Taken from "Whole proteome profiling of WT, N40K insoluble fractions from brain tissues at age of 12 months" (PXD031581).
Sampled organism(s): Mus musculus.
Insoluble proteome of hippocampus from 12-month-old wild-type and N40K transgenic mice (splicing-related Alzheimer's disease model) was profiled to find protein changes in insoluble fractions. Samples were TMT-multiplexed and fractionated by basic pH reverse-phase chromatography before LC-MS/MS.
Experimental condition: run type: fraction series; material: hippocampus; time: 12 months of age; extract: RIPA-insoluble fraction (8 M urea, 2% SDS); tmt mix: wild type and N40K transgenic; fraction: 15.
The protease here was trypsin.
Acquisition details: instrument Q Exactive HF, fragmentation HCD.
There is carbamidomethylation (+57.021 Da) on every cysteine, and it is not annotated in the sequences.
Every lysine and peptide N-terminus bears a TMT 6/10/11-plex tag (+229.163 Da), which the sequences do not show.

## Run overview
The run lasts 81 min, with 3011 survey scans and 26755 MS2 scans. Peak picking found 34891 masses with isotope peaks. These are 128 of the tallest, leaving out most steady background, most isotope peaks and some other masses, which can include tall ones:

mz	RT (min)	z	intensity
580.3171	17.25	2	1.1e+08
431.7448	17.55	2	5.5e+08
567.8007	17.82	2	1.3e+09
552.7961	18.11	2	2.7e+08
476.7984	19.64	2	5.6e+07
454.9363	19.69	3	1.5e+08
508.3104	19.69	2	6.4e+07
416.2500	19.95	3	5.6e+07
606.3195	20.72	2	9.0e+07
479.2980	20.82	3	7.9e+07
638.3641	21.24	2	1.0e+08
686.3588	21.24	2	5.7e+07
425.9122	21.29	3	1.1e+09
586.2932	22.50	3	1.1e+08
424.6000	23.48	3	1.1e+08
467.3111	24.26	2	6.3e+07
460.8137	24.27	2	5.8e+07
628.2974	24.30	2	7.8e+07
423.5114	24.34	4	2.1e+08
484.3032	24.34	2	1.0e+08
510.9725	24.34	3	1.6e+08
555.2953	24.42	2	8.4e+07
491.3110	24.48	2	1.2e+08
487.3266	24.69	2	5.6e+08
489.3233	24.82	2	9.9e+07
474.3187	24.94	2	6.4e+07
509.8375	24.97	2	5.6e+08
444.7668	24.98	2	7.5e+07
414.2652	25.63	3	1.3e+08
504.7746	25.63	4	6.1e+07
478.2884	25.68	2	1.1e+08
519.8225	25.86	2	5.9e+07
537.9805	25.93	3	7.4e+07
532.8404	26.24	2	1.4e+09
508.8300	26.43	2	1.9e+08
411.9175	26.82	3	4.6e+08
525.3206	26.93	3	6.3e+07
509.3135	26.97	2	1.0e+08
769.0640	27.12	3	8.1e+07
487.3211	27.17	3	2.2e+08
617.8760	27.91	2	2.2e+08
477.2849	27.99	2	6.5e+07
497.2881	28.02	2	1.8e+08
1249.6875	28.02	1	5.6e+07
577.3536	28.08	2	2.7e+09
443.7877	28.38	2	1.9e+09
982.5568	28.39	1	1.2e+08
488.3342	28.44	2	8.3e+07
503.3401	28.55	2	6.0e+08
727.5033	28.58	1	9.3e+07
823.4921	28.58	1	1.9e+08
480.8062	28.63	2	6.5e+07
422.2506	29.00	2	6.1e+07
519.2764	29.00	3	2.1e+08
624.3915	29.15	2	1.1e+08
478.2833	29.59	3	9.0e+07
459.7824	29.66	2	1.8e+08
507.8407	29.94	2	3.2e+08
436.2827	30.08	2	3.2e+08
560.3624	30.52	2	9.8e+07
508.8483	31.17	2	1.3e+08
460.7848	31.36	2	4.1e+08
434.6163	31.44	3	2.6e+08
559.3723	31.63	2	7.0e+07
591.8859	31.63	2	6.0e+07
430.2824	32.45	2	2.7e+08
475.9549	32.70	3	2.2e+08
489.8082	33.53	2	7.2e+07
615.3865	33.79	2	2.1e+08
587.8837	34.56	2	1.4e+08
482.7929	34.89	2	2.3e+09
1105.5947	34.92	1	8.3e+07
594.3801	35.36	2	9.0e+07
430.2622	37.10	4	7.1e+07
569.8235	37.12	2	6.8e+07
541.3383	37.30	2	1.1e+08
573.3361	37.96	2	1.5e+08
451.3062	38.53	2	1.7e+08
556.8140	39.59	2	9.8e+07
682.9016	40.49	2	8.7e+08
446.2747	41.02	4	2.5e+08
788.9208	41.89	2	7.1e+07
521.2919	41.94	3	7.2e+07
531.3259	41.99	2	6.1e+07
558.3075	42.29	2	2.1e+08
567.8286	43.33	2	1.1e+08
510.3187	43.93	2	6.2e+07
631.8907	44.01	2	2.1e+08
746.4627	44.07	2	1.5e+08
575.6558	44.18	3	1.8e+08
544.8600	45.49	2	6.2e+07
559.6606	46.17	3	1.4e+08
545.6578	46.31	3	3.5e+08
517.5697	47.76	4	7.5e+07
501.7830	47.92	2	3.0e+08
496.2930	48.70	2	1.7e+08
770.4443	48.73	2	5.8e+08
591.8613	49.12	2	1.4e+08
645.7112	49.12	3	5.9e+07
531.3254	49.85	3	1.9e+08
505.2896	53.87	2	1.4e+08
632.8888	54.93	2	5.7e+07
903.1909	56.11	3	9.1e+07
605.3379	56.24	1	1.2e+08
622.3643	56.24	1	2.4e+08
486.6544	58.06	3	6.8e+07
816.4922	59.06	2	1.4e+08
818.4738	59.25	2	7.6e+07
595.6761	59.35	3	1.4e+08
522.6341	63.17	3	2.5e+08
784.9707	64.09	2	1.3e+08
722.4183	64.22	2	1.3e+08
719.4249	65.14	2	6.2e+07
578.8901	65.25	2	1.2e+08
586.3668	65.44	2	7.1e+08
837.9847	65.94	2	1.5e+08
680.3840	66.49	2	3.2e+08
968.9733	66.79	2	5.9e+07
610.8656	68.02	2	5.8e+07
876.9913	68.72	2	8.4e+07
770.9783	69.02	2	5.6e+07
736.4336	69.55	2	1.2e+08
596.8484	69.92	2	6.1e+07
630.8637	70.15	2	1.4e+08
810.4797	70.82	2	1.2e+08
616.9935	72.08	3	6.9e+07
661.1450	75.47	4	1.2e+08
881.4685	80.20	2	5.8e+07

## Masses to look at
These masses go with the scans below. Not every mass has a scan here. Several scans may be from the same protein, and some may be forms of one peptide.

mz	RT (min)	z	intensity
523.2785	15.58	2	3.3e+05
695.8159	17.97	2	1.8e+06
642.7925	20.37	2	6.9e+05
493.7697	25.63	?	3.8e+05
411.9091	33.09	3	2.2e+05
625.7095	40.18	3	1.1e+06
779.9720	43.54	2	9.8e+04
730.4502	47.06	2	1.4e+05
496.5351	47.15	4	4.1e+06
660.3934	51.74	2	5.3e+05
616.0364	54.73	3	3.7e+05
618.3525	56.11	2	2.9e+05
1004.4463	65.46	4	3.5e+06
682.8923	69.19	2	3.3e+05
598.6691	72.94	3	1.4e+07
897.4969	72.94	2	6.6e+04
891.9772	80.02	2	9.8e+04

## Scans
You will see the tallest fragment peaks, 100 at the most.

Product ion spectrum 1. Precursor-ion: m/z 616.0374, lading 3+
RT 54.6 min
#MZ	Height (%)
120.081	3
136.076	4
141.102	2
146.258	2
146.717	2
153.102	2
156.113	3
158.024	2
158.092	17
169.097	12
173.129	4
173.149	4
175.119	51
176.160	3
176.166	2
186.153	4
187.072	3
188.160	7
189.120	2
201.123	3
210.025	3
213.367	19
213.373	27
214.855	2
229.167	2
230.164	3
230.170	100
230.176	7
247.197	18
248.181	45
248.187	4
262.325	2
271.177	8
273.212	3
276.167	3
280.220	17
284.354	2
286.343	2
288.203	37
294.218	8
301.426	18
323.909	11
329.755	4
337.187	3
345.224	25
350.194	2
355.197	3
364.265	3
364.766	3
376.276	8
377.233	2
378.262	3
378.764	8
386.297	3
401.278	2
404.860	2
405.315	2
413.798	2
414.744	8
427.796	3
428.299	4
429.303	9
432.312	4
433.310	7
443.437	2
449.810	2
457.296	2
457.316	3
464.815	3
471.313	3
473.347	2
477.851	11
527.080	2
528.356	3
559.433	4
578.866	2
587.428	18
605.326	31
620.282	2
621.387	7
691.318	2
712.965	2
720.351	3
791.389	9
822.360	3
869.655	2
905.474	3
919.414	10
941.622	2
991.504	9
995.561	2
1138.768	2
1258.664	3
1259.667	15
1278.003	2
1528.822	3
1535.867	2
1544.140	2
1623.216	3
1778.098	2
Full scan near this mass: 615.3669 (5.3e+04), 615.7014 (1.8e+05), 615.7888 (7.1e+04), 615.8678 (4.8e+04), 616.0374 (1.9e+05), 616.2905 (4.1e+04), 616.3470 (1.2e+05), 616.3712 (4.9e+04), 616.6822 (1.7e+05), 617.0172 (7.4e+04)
Hits: {"KPAVSIADSTELR isolated at M+1": "99%"}
Source protein: Striatin-interacting proteins 2 (Strip2, Q8C9H6)
Interpreted peaks:
| m/z | ion |
|---|---|
| 158.09 | y1-NH3 |
| 175.12 | y1 |
| 230.17 | tag ion |
| 271.18 | y2-NH3 |
| 288.20 | y2 |
| 294.22 | b1^2 |
| 355.20 | int(PAVS) |
| 378.26 | b3^2 |
| 378.76 | b3^2 M+1 |
| 427.80 | b4^2 |
| 428.30 | b4^2 M+1 |
| 471.31 | b5^2 |
| 559.43 | a1 |
| 587.43 | b1 |
| 605.33 | y5 |
| 720.35 | y6 |
| 791.39 | y7 |
| 941.62 | b5 |
| 991.50 | y9 |
| 1258.66 | y12 |
| 1259.67 | y12 M+1 |

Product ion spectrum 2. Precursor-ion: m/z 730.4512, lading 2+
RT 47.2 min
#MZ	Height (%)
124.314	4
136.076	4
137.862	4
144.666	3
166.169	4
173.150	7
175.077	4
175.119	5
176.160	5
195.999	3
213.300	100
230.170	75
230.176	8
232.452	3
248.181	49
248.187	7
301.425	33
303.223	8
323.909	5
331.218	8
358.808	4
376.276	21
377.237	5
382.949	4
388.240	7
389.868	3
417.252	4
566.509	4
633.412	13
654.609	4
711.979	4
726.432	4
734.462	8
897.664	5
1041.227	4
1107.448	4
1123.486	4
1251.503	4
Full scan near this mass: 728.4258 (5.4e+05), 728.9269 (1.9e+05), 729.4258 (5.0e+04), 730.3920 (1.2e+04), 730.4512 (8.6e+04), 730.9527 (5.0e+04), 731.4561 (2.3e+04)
Hits: {"TGPQLTSGIK": "85%"}
Source protein: Protein DENND6A (Dennd6a, Q8BH65)
Interpreted peaks:
| m/z | ion |
|---|---|
| 230.17 | tag ion |
| 303.22 | a1 |
| 331.22 | b1 |
| 376.28 | y1 |
| 388.24 | b2 |
| 633.41 | y4 |
| 726.43 | b5 |
| 734.46 | y5 |

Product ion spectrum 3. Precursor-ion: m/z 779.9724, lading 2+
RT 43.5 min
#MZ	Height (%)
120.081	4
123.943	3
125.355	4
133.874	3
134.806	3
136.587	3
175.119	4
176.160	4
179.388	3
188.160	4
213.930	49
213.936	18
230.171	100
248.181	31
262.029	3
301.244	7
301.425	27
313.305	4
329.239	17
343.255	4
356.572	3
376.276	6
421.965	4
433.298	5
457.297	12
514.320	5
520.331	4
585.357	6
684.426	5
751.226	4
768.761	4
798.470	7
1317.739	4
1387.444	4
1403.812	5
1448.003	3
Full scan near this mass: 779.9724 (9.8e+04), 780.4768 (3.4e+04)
Hits: {"VQGAVNLQSGK": "99%"}
Source protein: MAP kinase-interacting serine/threonine-protein kinase 1 (Mknk1, O08605)
Interpreted peaks:
| m/z | ion |
|---|---|
| 230.17 | tag ion |
| 301.24 | a1 |
| 329.24 | b1 |
| 376.28 | y1 |
| 433.30 | y2 |
| 457.30 | b2 |
| 514.32 | b3 |
| 520.33 | y3 |
| 585.36 | b4 |
| 684.43 | b5 |
| 798.47 | b6 |

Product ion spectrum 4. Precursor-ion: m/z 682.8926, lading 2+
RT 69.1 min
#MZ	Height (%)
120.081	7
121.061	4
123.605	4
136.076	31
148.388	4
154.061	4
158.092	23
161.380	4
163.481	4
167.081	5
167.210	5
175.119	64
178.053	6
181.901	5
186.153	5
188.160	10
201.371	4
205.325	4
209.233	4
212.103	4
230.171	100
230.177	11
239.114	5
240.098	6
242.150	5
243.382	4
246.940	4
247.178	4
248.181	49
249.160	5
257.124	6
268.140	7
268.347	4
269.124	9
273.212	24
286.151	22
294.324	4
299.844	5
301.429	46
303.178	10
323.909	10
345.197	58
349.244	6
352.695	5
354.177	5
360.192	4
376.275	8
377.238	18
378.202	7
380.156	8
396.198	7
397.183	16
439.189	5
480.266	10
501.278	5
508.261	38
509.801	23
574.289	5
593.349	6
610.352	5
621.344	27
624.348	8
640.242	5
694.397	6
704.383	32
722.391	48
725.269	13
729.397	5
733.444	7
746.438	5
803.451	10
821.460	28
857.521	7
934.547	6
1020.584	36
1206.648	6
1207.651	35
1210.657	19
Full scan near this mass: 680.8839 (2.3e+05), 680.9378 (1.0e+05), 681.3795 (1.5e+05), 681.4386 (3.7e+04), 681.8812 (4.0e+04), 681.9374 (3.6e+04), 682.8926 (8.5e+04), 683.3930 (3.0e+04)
Hits: {"DYLTVLQQR": "99%"}
Source protein: Ubiquitin carboxyl-terminal hydrolase 25 (Usp25, P57080)
Interpreted peaks:
| m/z | ion |
|---|---|
| 136.08 | imm. Y |
| 158.09 | y1-NH3 |
| 175.12 | y1 |
| 230.17 | tag ion |
| 242.15 | int(LQ) |
| 257.12 | int(QQ) |
| 286.15 | y2-NH3 |
| 303.18 | y2 |
| 345.20 | b1 |
| 360.19 | int(YLT-H2O) |
| 378.20 | int(YLT) |
| 480.27 | a2 |
| 508.26 | b2 |
| 593.35 | a3 |
| 621.34 | b3 |
| 694.40 | a4 |
| 704.38 | b4-H2O |
| 722.39 | b4 |
| 803.45 | b5-H2O |
| 821.46 | b5 |
| 857.52 | y7 |
| 934.55 | b6 |
| 1020.58 | y8 |

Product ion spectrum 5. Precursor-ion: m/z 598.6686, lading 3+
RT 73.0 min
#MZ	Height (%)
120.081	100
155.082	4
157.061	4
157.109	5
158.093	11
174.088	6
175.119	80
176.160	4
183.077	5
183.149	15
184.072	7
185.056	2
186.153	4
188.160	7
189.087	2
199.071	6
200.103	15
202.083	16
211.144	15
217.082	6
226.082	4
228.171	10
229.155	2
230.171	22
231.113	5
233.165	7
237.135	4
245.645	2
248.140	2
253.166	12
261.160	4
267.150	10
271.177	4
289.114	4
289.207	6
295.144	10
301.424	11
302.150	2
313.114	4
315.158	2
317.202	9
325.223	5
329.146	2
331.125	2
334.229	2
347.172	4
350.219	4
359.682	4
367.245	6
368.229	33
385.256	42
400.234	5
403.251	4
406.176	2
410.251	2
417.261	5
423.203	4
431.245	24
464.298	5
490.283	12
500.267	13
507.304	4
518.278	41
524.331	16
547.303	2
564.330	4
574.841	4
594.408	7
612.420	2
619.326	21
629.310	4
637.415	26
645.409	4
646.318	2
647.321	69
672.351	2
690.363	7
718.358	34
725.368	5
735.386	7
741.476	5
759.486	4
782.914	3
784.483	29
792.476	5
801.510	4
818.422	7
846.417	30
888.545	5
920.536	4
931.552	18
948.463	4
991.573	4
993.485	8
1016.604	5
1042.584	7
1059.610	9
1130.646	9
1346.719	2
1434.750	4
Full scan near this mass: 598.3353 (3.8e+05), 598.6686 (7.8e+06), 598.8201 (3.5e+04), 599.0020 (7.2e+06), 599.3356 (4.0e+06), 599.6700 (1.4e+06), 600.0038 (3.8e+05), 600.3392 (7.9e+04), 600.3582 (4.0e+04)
Hits: {"SNSEAQFFLRPLR": "99%"}
Source protein: Contactin-associated protein 1 (Cntnap1, O54991)
Interpreted peaks:
| m/z | ion |
|---|---|
| 120.08 | imm. F |
| 157.11 | y1-H2O |
| 158.09 | y1-NH3 |
| 174.09 | int(NS-CO) |
| 175.12 | y1 |
| 183.15 | int(PL-CO) |
| 184.07 | int(NS-H2O) |
| 189.09 | int(SE-CO) |
| 199.07 | int(SE-H2O) |
| 200.10 | int(AQ) |
| 202.08 | int(NS) |
| 211.14 | int(PL) |
| 217.08 | int(SE) |
| 230.17 | tag ion |
| 233.17 | int(FL-CO) |
| 261.16 | int(FL) |
| 267.15 | int(FF-CO) |
| 271.18 | y2-NH3 |
| 289.21 | a1 |
| 295.14 | int(FF) |
| 313.11 | int(NSE-H2O) |
| 317.20 | b1 |
| 329.15 | int(EAQ) |
| 331.13 | int(NSE) |
| 347.17 | int(AQF) |
| 367.25 | y3-H2O |
| 368.23 | y3-NH3 |
| 385.26 | y3 |
| 403.25 | a2 |
| 417.26 | int(FLR) |
| 423.20 | int(QFF) |
| 431.25 | b2 |
| 490.28 | a3 |
| 500.27 | b3-H2O |
| 518.28 | b3 |
| 524.33 | y4-NH3 |
| 564.33 | int(FFLR) |
| 619.33 | a4 |
| 629.31 | b4-H2O |
| 637.42 | y5-NH3 |
| 647.32 | b4 |
| 690.36 | a5 |
| 718.36 | b5 |
| 784.48 | y6-NH3 |
| 801.51 | y6 |
| 818.42 | a6 |
| 846.42 | b6 |
| 931.55 | y7-NH3 |
| 993.49 | b7 |
| 1059.61 | y8-NH3 |
| 1130.65 | y9-NH3 |
| 1346.72 | y11-NH3 |

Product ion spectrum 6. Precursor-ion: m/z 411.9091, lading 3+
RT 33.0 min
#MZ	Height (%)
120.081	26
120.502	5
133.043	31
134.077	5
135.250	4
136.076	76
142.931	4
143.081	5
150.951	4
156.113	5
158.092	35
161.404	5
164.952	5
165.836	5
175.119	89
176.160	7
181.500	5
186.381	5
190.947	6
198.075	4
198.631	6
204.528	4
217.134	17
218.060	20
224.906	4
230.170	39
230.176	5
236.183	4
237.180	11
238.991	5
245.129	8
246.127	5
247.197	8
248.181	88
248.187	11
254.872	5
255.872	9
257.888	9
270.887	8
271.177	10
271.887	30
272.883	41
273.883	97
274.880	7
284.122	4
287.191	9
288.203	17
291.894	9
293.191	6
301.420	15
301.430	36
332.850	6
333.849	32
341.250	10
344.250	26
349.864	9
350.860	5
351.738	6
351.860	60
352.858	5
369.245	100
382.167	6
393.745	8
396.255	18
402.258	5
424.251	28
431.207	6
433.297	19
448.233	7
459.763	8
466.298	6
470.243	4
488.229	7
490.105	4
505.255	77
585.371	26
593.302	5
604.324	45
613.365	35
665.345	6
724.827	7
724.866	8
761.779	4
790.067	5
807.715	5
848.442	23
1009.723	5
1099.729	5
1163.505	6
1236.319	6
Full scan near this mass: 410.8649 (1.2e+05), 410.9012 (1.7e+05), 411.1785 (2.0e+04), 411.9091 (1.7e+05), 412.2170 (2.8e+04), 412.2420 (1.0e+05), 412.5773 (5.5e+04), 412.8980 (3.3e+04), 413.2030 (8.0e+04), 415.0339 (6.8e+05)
Hits: {"RPFVGCLR": "99%"}
Source protein: Contactin-associated protein 1 (Cntnap1, O54991)
Interpreted peaks:
| m/z | ion |
|---|---|
| 120.08 | imm. F |
| 133.04 | imm. C(cam) |
| 158.09 | y1-NH3 |
| 175.12 | y1 |
| 230.17 | tag ion |
| 271.18 | y2-NH3 |
| 288.20 | y2 |
| 393.75 | b5^2 |
| 431.21 | y3-NH3 |
| 448.23 | y3 |
| 466.30 | b2-NH3 |
| 488.23 | y4-NH3 |
| 505.26 | y4 |
| 604.32 | y5 |
| 613.37 | b3-NH3 |
| 848.44 | y7 |

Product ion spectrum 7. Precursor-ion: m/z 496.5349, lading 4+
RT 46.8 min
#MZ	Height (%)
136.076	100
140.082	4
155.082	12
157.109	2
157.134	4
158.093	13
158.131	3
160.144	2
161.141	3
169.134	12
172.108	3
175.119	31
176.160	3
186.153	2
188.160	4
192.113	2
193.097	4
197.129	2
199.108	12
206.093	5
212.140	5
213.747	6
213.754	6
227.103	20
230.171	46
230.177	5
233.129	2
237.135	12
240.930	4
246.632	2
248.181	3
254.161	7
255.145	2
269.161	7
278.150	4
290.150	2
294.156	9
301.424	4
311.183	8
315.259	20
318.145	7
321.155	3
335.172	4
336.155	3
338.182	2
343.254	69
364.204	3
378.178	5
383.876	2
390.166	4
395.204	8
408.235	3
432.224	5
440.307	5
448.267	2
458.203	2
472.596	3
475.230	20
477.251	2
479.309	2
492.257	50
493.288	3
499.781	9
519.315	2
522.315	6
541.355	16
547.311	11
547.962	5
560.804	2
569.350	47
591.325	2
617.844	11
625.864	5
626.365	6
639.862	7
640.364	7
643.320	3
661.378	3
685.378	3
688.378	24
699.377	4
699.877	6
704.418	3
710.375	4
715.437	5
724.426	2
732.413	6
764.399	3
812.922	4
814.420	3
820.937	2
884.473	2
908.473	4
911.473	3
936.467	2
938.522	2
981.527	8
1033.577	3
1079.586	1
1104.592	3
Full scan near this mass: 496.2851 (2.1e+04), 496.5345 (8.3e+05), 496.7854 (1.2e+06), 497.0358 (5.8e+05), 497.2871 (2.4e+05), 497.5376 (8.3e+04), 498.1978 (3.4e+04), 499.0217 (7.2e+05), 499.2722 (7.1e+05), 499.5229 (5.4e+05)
Hits: {"LPEYPRPGRPVPGYR": "99%"}
Source protein: Contactin-associated protein 1 (Cntnap1, O54991)
Interpreted peaks:
| m/z | ion |
|---|---|
| 136.08 | imm. Y |
| 155.08 | int(PG) |
| 157.11 | y1-H2O |
| 158.09 | y1-NH3 |
| 169.13 | int(PV-CO) |
| 175.12 | y1 |
| 197.13 | int(PV) |
| 199.11 | int(PE-CO) |
| 227.10 | int(PE) |
| 230.17 | tag ion |
| 246.63 | y4^2 |
| 254.16 | int(PR) |
| 311.18 | int(RPG) |
| 315.26 | a1 |
| 318.15 | int(PGY) |
| 321.16 | y2-NH3 |
| 338.18 | y2 |
| 343.25 | b1 |
| 378.18 | y3-NH3 |
| 390.17 | int(PEY) |
| 395.20 | y3 |
| 408.24 | int(PRPG) |
| 440.31 | b2 |
| 475.23 | y4-NH3 |
| 492.26 | y4 |
| 493.29 | b6^2 |
| 499.78 | y9^2 |
| 541.36 | a3 |
| 569.35 | b3 |
| 591.33 | y5 |
| 617.84 | y11-NH3^2 |
| 639.86 | b9-NH3^2 |
| 640.36 | b9-NH3^2 M+1 |
| 643.32 | int(PEYPR) |
| 688.38 | y6 |
| 699.38 | y12-NH3^2 |
| 699.88 | y12-NH3^2 M+1 |
| 704.42 | a4 |
| 732.41 | b4 |
| 820.94 | y14^2 |
| 884.47 | y8-NH3 |
| 981.53 | y9-NH3 |

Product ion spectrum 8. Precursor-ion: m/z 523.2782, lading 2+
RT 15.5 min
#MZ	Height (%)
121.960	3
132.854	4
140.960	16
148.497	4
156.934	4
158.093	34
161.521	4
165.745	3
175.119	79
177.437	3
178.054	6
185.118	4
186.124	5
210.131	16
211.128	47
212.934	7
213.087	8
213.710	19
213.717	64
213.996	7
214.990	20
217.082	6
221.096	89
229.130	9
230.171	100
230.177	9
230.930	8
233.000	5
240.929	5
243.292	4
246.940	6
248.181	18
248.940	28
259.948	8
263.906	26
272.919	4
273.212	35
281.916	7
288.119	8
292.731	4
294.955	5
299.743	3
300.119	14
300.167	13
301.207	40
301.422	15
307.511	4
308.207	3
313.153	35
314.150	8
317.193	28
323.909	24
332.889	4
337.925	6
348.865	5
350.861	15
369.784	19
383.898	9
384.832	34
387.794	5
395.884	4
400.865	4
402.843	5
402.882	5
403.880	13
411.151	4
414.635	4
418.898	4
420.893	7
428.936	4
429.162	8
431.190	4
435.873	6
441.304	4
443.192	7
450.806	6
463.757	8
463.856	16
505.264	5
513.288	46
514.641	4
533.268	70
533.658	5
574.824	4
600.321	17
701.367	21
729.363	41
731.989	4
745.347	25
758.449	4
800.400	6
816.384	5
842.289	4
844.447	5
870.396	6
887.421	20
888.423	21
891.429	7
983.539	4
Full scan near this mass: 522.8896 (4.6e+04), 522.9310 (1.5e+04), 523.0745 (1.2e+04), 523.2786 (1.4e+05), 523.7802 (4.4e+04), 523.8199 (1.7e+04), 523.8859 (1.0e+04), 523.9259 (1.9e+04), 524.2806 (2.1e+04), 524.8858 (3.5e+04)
Hits: {"APDSEAAR": "95%"}
Source protein: General receptor for phosphoinositides 1-associated scaffold protein (Tamalin, Q9JJA9)
Interpreted peaks:
| m/z | ion |
|---|---|
| 158.09 | y1-NH3 |
| 175.12 | y1 |
| 229.13 | y2-NH3 |
| 230.17 | tag ion |
| 273.21 | a1 |
| 288.12 | int(SEA) |
| 300.12 | int(PDS) |
| 300.17 | y3-NH3 |
| 301.21 | b1 |
| 317.19 | y3 |
| 429.16 | int(PDSE) |
| 513.29 | b3 |
| 533.27 | y5 |
| 600.32 | b4 |
| 701.37 | a5 |
| 729.36 | b5 |
| 745.35 | y7 |
| 800.40 | b6 |

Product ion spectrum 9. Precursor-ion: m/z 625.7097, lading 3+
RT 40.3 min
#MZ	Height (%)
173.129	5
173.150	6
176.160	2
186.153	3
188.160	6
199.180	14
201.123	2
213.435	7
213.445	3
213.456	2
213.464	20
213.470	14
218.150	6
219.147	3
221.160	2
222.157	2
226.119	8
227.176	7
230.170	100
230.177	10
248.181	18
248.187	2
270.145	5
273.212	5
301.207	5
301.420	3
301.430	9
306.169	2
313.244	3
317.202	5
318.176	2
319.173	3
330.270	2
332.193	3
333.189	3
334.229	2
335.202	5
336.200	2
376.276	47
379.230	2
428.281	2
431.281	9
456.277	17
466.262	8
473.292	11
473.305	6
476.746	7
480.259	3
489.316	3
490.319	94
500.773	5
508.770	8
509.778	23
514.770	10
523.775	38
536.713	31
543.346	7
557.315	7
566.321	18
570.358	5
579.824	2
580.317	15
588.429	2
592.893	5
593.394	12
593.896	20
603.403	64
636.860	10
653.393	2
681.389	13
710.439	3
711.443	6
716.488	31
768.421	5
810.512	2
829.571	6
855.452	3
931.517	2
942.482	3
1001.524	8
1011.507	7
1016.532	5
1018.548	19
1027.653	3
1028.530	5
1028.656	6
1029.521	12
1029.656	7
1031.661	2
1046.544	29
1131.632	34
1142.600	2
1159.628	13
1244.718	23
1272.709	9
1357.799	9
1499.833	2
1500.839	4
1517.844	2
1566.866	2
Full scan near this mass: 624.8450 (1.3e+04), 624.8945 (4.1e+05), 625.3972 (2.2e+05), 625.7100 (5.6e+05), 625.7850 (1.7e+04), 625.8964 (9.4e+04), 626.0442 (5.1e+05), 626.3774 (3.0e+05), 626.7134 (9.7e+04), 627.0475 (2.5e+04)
Hits: {"SRPQSSSSILINK": "99%"}
Source protein: Pleckstrin homology domain containing, family G (with RhoGef domain) member 1 (Plekhg1, A0A5F8MPP0)
Interpreted peaks:
| m/z | ion |
|---|---|
| 173.13 | int(SI-CO) |
| 199.18 | int(IL-CO) |
| 201.12 | int(SI) |
| 226.12 | int(PQ) |
| 227.18 | int(IL) |
| 230.17 | tag ion |
| 317.20 | b1 |
| 376.28 | y1 |
| 456.28 | b2-NH3 |
| 473.29 | y2-NH3 |
| 473.31 | b2 |
| 480.26 | b7^2 |
| 490.32 | y2 |
| 514.77 | b8-H2O^2 |
| 523.78 | b8^2 |
| 570.36 | b3 |
| 580.32 | b9^2 |
| 603.40 | y3 |
| 636.86 | b10^2 |
| 681.39 | b4-NH3 |
| 716.49 | y4 |
| 768.42 | b5-NH3 |
| 829.57 | y5 |
| 855.45 | b6-NH3 |
| 942.48 | b7-NH3 |
| 1018.55 | a8 |
| 1028.53 | b8-H2O |
| 1029.52 | b8-NH3 |
| 1046.54 | b8 |
| 1131.63 | a9 |
| 1142.60 | b9-NH3 |
| 1159.63 | b9 |
| 1244.72 | a10 |
| 1272.71 | b10 |
| 1499.83 | b12 |
| 1500.84 | b12 M+1 |

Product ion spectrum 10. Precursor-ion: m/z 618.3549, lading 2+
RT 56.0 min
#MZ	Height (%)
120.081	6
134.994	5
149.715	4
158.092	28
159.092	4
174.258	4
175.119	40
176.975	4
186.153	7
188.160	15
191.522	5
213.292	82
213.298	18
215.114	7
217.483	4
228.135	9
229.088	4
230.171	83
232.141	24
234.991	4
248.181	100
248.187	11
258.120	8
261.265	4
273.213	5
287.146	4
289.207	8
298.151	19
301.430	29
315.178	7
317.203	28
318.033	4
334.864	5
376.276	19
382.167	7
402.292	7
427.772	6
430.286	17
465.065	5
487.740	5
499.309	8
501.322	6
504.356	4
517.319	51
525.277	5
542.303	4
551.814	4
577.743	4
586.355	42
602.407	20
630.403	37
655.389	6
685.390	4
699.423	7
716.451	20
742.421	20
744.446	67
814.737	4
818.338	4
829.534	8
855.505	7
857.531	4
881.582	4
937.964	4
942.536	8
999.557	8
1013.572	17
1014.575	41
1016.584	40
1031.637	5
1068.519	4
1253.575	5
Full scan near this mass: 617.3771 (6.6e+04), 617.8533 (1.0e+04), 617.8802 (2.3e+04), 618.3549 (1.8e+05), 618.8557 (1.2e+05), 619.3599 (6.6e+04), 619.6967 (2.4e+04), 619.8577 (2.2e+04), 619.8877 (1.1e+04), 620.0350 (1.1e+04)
Hits: {"SISINLM[+15.9949]GR": "99%"}
Interpreted peaks:
| m/z | ion |
|---|---|
| 158.09 | y1-NH3 |
| 175.12 | y1 |
| 215.11 | y2-NH3 |
| 230.17 | tag ion |
| 232.14 | y2 |
| 289.21 | a1 |
| 315.18 | y3-CH4SO |
| 317.20 | b1 |
| 402.29 | a2 |
| 430.29 | b2 |
| 499.31 | b3-H2O |
| 517.32 | b3 |
| 542.30 | y5-CH4SO |
| 586.36 | prec-CH4SO^2 |
| 602.41 | a4 |
| 630.40 | b4 |
| 655.39 | y6-CH4SO |
| 716.45 | a5 |
| 742.42 | y7-CH4SO |
| 744.45 | b5 |
| 829.53 | a6 |
| 855.51 | y8-CH4SO |
| 857.53 | b6 |

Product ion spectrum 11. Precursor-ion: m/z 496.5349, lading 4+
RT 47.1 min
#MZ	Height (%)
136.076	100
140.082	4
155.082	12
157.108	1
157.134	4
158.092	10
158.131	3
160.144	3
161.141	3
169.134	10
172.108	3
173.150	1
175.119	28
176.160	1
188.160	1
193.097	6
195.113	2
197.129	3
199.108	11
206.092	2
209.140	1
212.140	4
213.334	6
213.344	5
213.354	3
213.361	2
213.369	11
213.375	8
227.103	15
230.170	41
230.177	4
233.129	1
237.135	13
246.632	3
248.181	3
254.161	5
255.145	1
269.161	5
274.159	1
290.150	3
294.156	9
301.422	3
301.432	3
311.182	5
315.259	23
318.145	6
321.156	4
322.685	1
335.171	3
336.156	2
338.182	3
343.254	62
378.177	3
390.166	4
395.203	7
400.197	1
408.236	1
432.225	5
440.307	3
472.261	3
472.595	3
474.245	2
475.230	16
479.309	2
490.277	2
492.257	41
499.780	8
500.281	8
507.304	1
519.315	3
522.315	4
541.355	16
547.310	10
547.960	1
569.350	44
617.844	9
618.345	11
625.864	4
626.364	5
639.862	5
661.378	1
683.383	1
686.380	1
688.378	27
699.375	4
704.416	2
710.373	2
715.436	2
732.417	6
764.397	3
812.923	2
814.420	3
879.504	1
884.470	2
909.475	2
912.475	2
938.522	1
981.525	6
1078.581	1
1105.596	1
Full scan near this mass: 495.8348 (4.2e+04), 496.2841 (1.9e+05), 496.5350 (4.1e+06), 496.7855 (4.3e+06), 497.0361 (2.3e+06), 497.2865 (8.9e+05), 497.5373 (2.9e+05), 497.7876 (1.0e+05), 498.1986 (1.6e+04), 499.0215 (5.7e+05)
Same precursor as scan 7 and at about the same time. The peaks in common include scan 7's b4, y1, y2, y3, y4, y4^2, y6 and y9^2.
Hits: {"LPEYPRPGRPVPGYR": "99%"}
Source protein: Contactin-associated protein 1 (Cntnap1, O54991)
Interpreted peaks:
| m/z | ion |
|---|---|
| 136.08 | imm. Y |
| 155.08 | int(PG) |
| 157.11 | y1-H2O |
| 158.09 | y1-NH3 |
| 169.13 | int(PV-CO) |
| 175.12 | y1 |
| 197.13 | int(PV) |
| 199.11 | int(PE-CO) |
| 227.10 | int(PE) |
| 230.17 | tag ion |
| 246.63 | y4^2 |
| 254.16 | int(PR) |
| 311.18 | int(RPG) |
| 315.26 | a1 |
| 318.15 | int(PGY) |
| 321.16 | y2-NH3 |
| 338.18 | y2 |
| 343.25 | b1 |
| 378.18 | y3-NH3 |
| 390.17 | int(PEY) |
| 395.20 | y3 |
| 408.24 | int(PRPG) |
| 440.31 | b2 |
| 472.26 | y12^3 |
| 472.60 | y12^3 M+1 |
| 474.25 | y4-H2O |
| 475.23 | y4-NH3 |
| 492.26 | y4 |
| 499.78 | y9^2 |
| 500.28 | y9^2 M+1 |
| 507.30 | int(PGRPV) |
| 541.36 | a3 |
| 569.35 | b3 |
| 617.84 | y11-NH3^2 |
| 618.35 | y11-NH3^2 M+1 |
| 639.86 | b9-NH3^2 |
| 688.38 | y6 |
| 699.38 | y12-NH3^2 |
| 704.42 | a4 |
| 732.42 | b4 |
| 884.47 | y8-NH3 |
| 981.53 | y9-NH3 |

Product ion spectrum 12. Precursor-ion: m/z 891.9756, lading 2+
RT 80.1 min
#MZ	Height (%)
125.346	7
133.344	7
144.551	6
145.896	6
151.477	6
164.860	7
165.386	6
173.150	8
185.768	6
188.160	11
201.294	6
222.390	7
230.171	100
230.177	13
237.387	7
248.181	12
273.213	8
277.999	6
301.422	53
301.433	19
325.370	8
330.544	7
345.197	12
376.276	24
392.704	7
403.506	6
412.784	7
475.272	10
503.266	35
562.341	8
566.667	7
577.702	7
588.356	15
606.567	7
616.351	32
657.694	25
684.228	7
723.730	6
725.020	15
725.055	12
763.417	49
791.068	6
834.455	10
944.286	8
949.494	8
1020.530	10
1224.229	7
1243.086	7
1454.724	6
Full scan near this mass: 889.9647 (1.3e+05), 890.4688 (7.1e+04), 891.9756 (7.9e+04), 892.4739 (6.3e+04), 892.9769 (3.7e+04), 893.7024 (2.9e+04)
Hits: {"DGTLFAWSNGEK": "99%"}
Source protein: Eukaryotic translation initiation factor 2A (Eif2a, Q8BJW6)
Interpreted peaks:
| m/z | ion |
|---|---|
| 230.17 | tag ion |
| 345.20 | b1 |
| 376.28 | y1 |
| 475.27 | a3 |
| 503.27 | b3 |
| 562.34 | y3 |
| 588.36 | a4 |
| 616.35 | b4 |
| 763.42 | b5 |
| 834.46 | b6 |
| 949.49 | y6 |
| 1020.53 | b7 |

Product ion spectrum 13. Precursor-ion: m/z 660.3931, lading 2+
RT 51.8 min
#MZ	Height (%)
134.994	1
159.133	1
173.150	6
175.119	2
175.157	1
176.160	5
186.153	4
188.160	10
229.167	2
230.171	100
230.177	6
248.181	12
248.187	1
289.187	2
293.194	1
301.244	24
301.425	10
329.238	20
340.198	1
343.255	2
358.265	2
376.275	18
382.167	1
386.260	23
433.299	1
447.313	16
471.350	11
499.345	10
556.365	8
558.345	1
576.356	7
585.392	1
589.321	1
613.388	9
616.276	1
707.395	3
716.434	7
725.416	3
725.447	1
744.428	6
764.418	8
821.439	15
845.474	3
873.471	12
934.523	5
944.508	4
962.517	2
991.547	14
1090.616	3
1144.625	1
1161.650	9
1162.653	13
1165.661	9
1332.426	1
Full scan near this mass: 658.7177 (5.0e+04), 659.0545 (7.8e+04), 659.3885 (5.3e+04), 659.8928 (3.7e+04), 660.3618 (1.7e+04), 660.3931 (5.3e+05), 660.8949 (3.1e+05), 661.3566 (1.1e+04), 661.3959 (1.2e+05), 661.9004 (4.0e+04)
Hits: {"VGLGGMEAK": "99%"}
Source protein: Delta-1-pyrroline-5-carboxylate synthase (Aldh18a1, Q9Z110)
Interpreted peaks:
| m/z | ion |
|---|---|
| 230.17 | tag ion |
| 301.24 | a1 |
| 329.24 | b1 |
| 358.27 | a2 |
| 376.28 | y1 |
| 386.26 | b2 |
| 447.31 | y2 |
| 471.35 | a3 |
| 499.35 | b3 |
| 556.37 | b4 |
| 558.35 | y3-H2O |
| 576.36 | y3 |
| 585.39 | a5 |
| 613.39 | b5 |
| 707.40 | y4 |
| 716.43 | a6 |
| 744.43 | b6 |
| 764.42 | y5 |
| 821.44 | y6 |
| 845.47 | a7 |
| 873.47 | b7 |
| 934.52 | y7 |
| 944.51 | b8 |
| 991.55 | y8 |

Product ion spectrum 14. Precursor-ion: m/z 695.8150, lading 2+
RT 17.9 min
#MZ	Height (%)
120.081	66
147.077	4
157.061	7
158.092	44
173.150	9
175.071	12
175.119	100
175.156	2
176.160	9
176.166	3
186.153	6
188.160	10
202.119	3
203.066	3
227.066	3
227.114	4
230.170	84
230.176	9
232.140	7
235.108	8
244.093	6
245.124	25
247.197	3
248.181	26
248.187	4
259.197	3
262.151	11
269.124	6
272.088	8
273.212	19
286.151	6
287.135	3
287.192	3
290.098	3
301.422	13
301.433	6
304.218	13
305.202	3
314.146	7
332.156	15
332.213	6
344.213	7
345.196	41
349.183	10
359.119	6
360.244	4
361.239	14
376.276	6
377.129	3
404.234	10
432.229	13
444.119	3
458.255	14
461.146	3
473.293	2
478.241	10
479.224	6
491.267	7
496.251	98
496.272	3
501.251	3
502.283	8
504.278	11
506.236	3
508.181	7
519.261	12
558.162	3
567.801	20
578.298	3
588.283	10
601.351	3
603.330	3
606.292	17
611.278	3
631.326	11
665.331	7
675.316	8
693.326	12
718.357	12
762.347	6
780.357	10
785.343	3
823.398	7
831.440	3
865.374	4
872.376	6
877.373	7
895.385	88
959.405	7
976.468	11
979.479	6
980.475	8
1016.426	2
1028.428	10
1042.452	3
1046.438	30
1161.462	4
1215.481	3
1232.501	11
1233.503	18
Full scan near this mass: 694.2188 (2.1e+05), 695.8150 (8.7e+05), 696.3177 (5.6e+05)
Hits: {"DSSSSSDFSSR": "90%"}
Source protein: Calmodulin-regulated spectrin-associated protein 2 (Camsap2, Q8C1B1)
Interpreted peaks:
| m/z | ion |
|---|---|
| 120.08 | imm. F |
| 147.08 | int(SS-CO) |
| 157.06 | int(SS-H2O) |
| 158.09 | y1-NH3 |
| 175.07 | int(SS) |
| 175.12 | y1 |
| 203.07 | int(SD) |
| 230.17 | tag ion |
| 235.11 | int(FS) |
| 245.12 | y2-NH3 |
| 262.15 | y2 |
| 272.09 | int(SSD-H2O) |
| 290.10 | int(SSD) |
| 332.16 | y3-NH3 |
| 345.20 | b1 |
| 349.18 | y3 |
| 377.13 | int(SSSD) |
| 404.23 | a2 |
| 432.23 | b2 |
| 478.24 | y4-H2O |
| 479.22 | y4-NH3 |
| 491.27 | a3 |
| 496.25 | y4 |
| 501.25 | b3-H2O |
| 519.26 | b3 |
| 578.30 | a4 |
| 588.28 | b4-H2O |
| 606.29 | b4 |
| 611.28 | y5 |
| 665.33 | a5 |
| 675.32 | b5-H2O |
| 693.33 | b5 |
| 762.35 | b6-H2O |
| 780.36 | b6 |
| 785.34 | y7 |
| 872.38 | y8 |
| 877.37 | b7-H2O |
| 895.39 | b7 |
| 959.41 | y9 |
| 1028.43 | y10-H2O |
| 1042.45 | b8 |
| 1046.44 | y10 |

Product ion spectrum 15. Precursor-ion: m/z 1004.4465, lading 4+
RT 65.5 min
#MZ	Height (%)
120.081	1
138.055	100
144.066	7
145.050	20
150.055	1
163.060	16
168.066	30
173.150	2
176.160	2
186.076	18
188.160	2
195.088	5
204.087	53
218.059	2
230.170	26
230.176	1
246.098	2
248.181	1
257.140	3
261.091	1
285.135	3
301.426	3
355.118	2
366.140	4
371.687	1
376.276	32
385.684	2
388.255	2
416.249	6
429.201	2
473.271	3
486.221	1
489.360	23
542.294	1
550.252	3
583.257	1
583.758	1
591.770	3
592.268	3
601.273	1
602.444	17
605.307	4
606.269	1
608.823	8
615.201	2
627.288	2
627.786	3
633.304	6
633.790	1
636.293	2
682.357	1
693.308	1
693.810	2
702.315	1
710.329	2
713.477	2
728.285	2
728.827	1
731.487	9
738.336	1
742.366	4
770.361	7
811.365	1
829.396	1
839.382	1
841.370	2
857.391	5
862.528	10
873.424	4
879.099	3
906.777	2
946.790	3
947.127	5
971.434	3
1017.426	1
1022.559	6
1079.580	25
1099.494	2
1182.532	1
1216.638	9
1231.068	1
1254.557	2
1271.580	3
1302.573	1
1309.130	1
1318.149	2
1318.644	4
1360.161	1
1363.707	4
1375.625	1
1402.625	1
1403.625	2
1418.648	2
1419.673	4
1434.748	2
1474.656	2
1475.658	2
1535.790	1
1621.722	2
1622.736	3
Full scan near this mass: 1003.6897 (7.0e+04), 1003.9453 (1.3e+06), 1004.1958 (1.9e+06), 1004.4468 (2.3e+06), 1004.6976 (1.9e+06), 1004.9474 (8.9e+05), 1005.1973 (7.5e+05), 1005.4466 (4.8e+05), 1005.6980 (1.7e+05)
Hits: no confident match

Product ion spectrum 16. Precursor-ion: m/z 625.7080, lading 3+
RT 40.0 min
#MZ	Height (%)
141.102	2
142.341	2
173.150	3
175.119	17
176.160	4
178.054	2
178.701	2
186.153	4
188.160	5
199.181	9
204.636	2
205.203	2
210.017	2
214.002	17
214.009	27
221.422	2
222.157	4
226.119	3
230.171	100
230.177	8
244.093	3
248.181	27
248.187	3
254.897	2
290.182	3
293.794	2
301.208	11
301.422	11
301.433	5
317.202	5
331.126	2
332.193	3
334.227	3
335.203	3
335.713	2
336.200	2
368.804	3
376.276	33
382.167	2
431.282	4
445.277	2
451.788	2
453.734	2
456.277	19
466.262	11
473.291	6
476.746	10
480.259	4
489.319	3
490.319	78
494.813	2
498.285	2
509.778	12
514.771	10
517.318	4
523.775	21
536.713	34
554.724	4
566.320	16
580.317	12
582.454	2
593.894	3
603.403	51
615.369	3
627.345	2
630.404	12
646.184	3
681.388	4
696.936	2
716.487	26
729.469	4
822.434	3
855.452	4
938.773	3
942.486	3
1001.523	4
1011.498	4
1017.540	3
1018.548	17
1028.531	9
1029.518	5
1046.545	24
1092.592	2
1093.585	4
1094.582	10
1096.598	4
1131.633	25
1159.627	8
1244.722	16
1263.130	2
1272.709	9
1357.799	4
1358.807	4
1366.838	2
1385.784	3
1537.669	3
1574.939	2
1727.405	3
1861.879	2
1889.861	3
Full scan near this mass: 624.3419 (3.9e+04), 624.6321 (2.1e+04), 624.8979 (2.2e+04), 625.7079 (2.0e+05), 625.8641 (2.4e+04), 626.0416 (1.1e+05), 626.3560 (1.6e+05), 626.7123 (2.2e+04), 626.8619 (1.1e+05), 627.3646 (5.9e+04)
The same precursor as scan 9 and at about the same time. Shared peaks include that scan's b8^2, b9, b9^2, b10, y1, y2, y3 and y4.
Hits: {"SRPQSSSSILINK": "99%"}
Source protein: Pleckstrin homology domain containing, family G (with RhoGef domain) member 1 (Plekhg1, A0A5F8MPP0)
Interpreted peaks:
| m/z | ion |
|---|---|
| 230.17 | tag ion |
| 317.20 | b1 |
| 376.28 | y1 |
| 456.28 | b2-NH3 |
| 473.29 | y2-NH3 |
| 480.26 | b7^2 |
| 490.32 | y2 |
| 514.77 | b8-H2O^2 |
| 523.78 | b8^2 |
| 580.32 | b9^2 |
| 603.40 | y3 |
| 681.39 | b4-NH3 |
| 716.49 | y4 |
| 855.45 | b6-NH3 |
| 942.49 | b7-NH3 |
| 1018.55 | a8 |
| 1028.53 | b8-H2O |
| 1029.52 | b8-NH3 |
| 1046.55 | b8 |
| 1131.63 | a9 |
| 1159.63 | b9 |
| 1244.72 | a10 |
| 1272.71 | b10 |
| 1357.80 | a11 |
| 1358.81 | a11 M+1 |
| 1385.78 | b11 |

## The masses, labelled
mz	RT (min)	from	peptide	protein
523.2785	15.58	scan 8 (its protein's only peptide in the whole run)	APDSEAAR	Tamalin (rests on one peptide)
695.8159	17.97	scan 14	DSSSSSDFSSR	Camsap2
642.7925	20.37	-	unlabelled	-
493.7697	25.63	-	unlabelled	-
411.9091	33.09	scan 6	RPFVGCLR	Cntnap1
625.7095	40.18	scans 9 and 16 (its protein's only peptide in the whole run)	SRPQSSSSILINK	Plekhg1 (rests on one peptide)
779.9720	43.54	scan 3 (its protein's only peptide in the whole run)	VQGAVNLQSGK	Mknk1 (rests on one peptide)
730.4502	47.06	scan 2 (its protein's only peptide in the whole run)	TGPQLTSGIK	Dennd6a (rests on one peptide)
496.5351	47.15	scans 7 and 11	LPEYPRPGRPVPGYR	Cntnap1
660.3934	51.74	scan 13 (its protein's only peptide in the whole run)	VGLGGMEAK	Aldh18a1 (rests on one peptide)
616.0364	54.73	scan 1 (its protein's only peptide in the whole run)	KPAVSIADSTELR isolated at M+1	Strip2 (rests on one peptide)
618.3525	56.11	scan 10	SISINLM[+15.9949]GR	-
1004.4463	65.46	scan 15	unlabelled	-
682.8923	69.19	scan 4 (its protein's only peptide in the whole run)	DYLTVLQQR	Usp25 (rests on one peptide)
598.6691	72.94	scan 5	SNSEAQFFLRPLR	Cntnap1
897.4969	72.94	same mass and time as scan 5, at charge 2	SNSEAQFFLRPLR	Cntnap1
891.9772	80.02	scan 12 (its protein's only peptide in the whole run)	DGTLFAWSNGEK	Eif2a (rests on one peptide)

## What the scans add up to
- Scans 5, 6, 7 and 11: 3 peptides of Contactin-associated protein 1 (Cntnap1, O54991). These scans cover residues 766-778, 926-933 and 1060-1074 of its 1385 residues.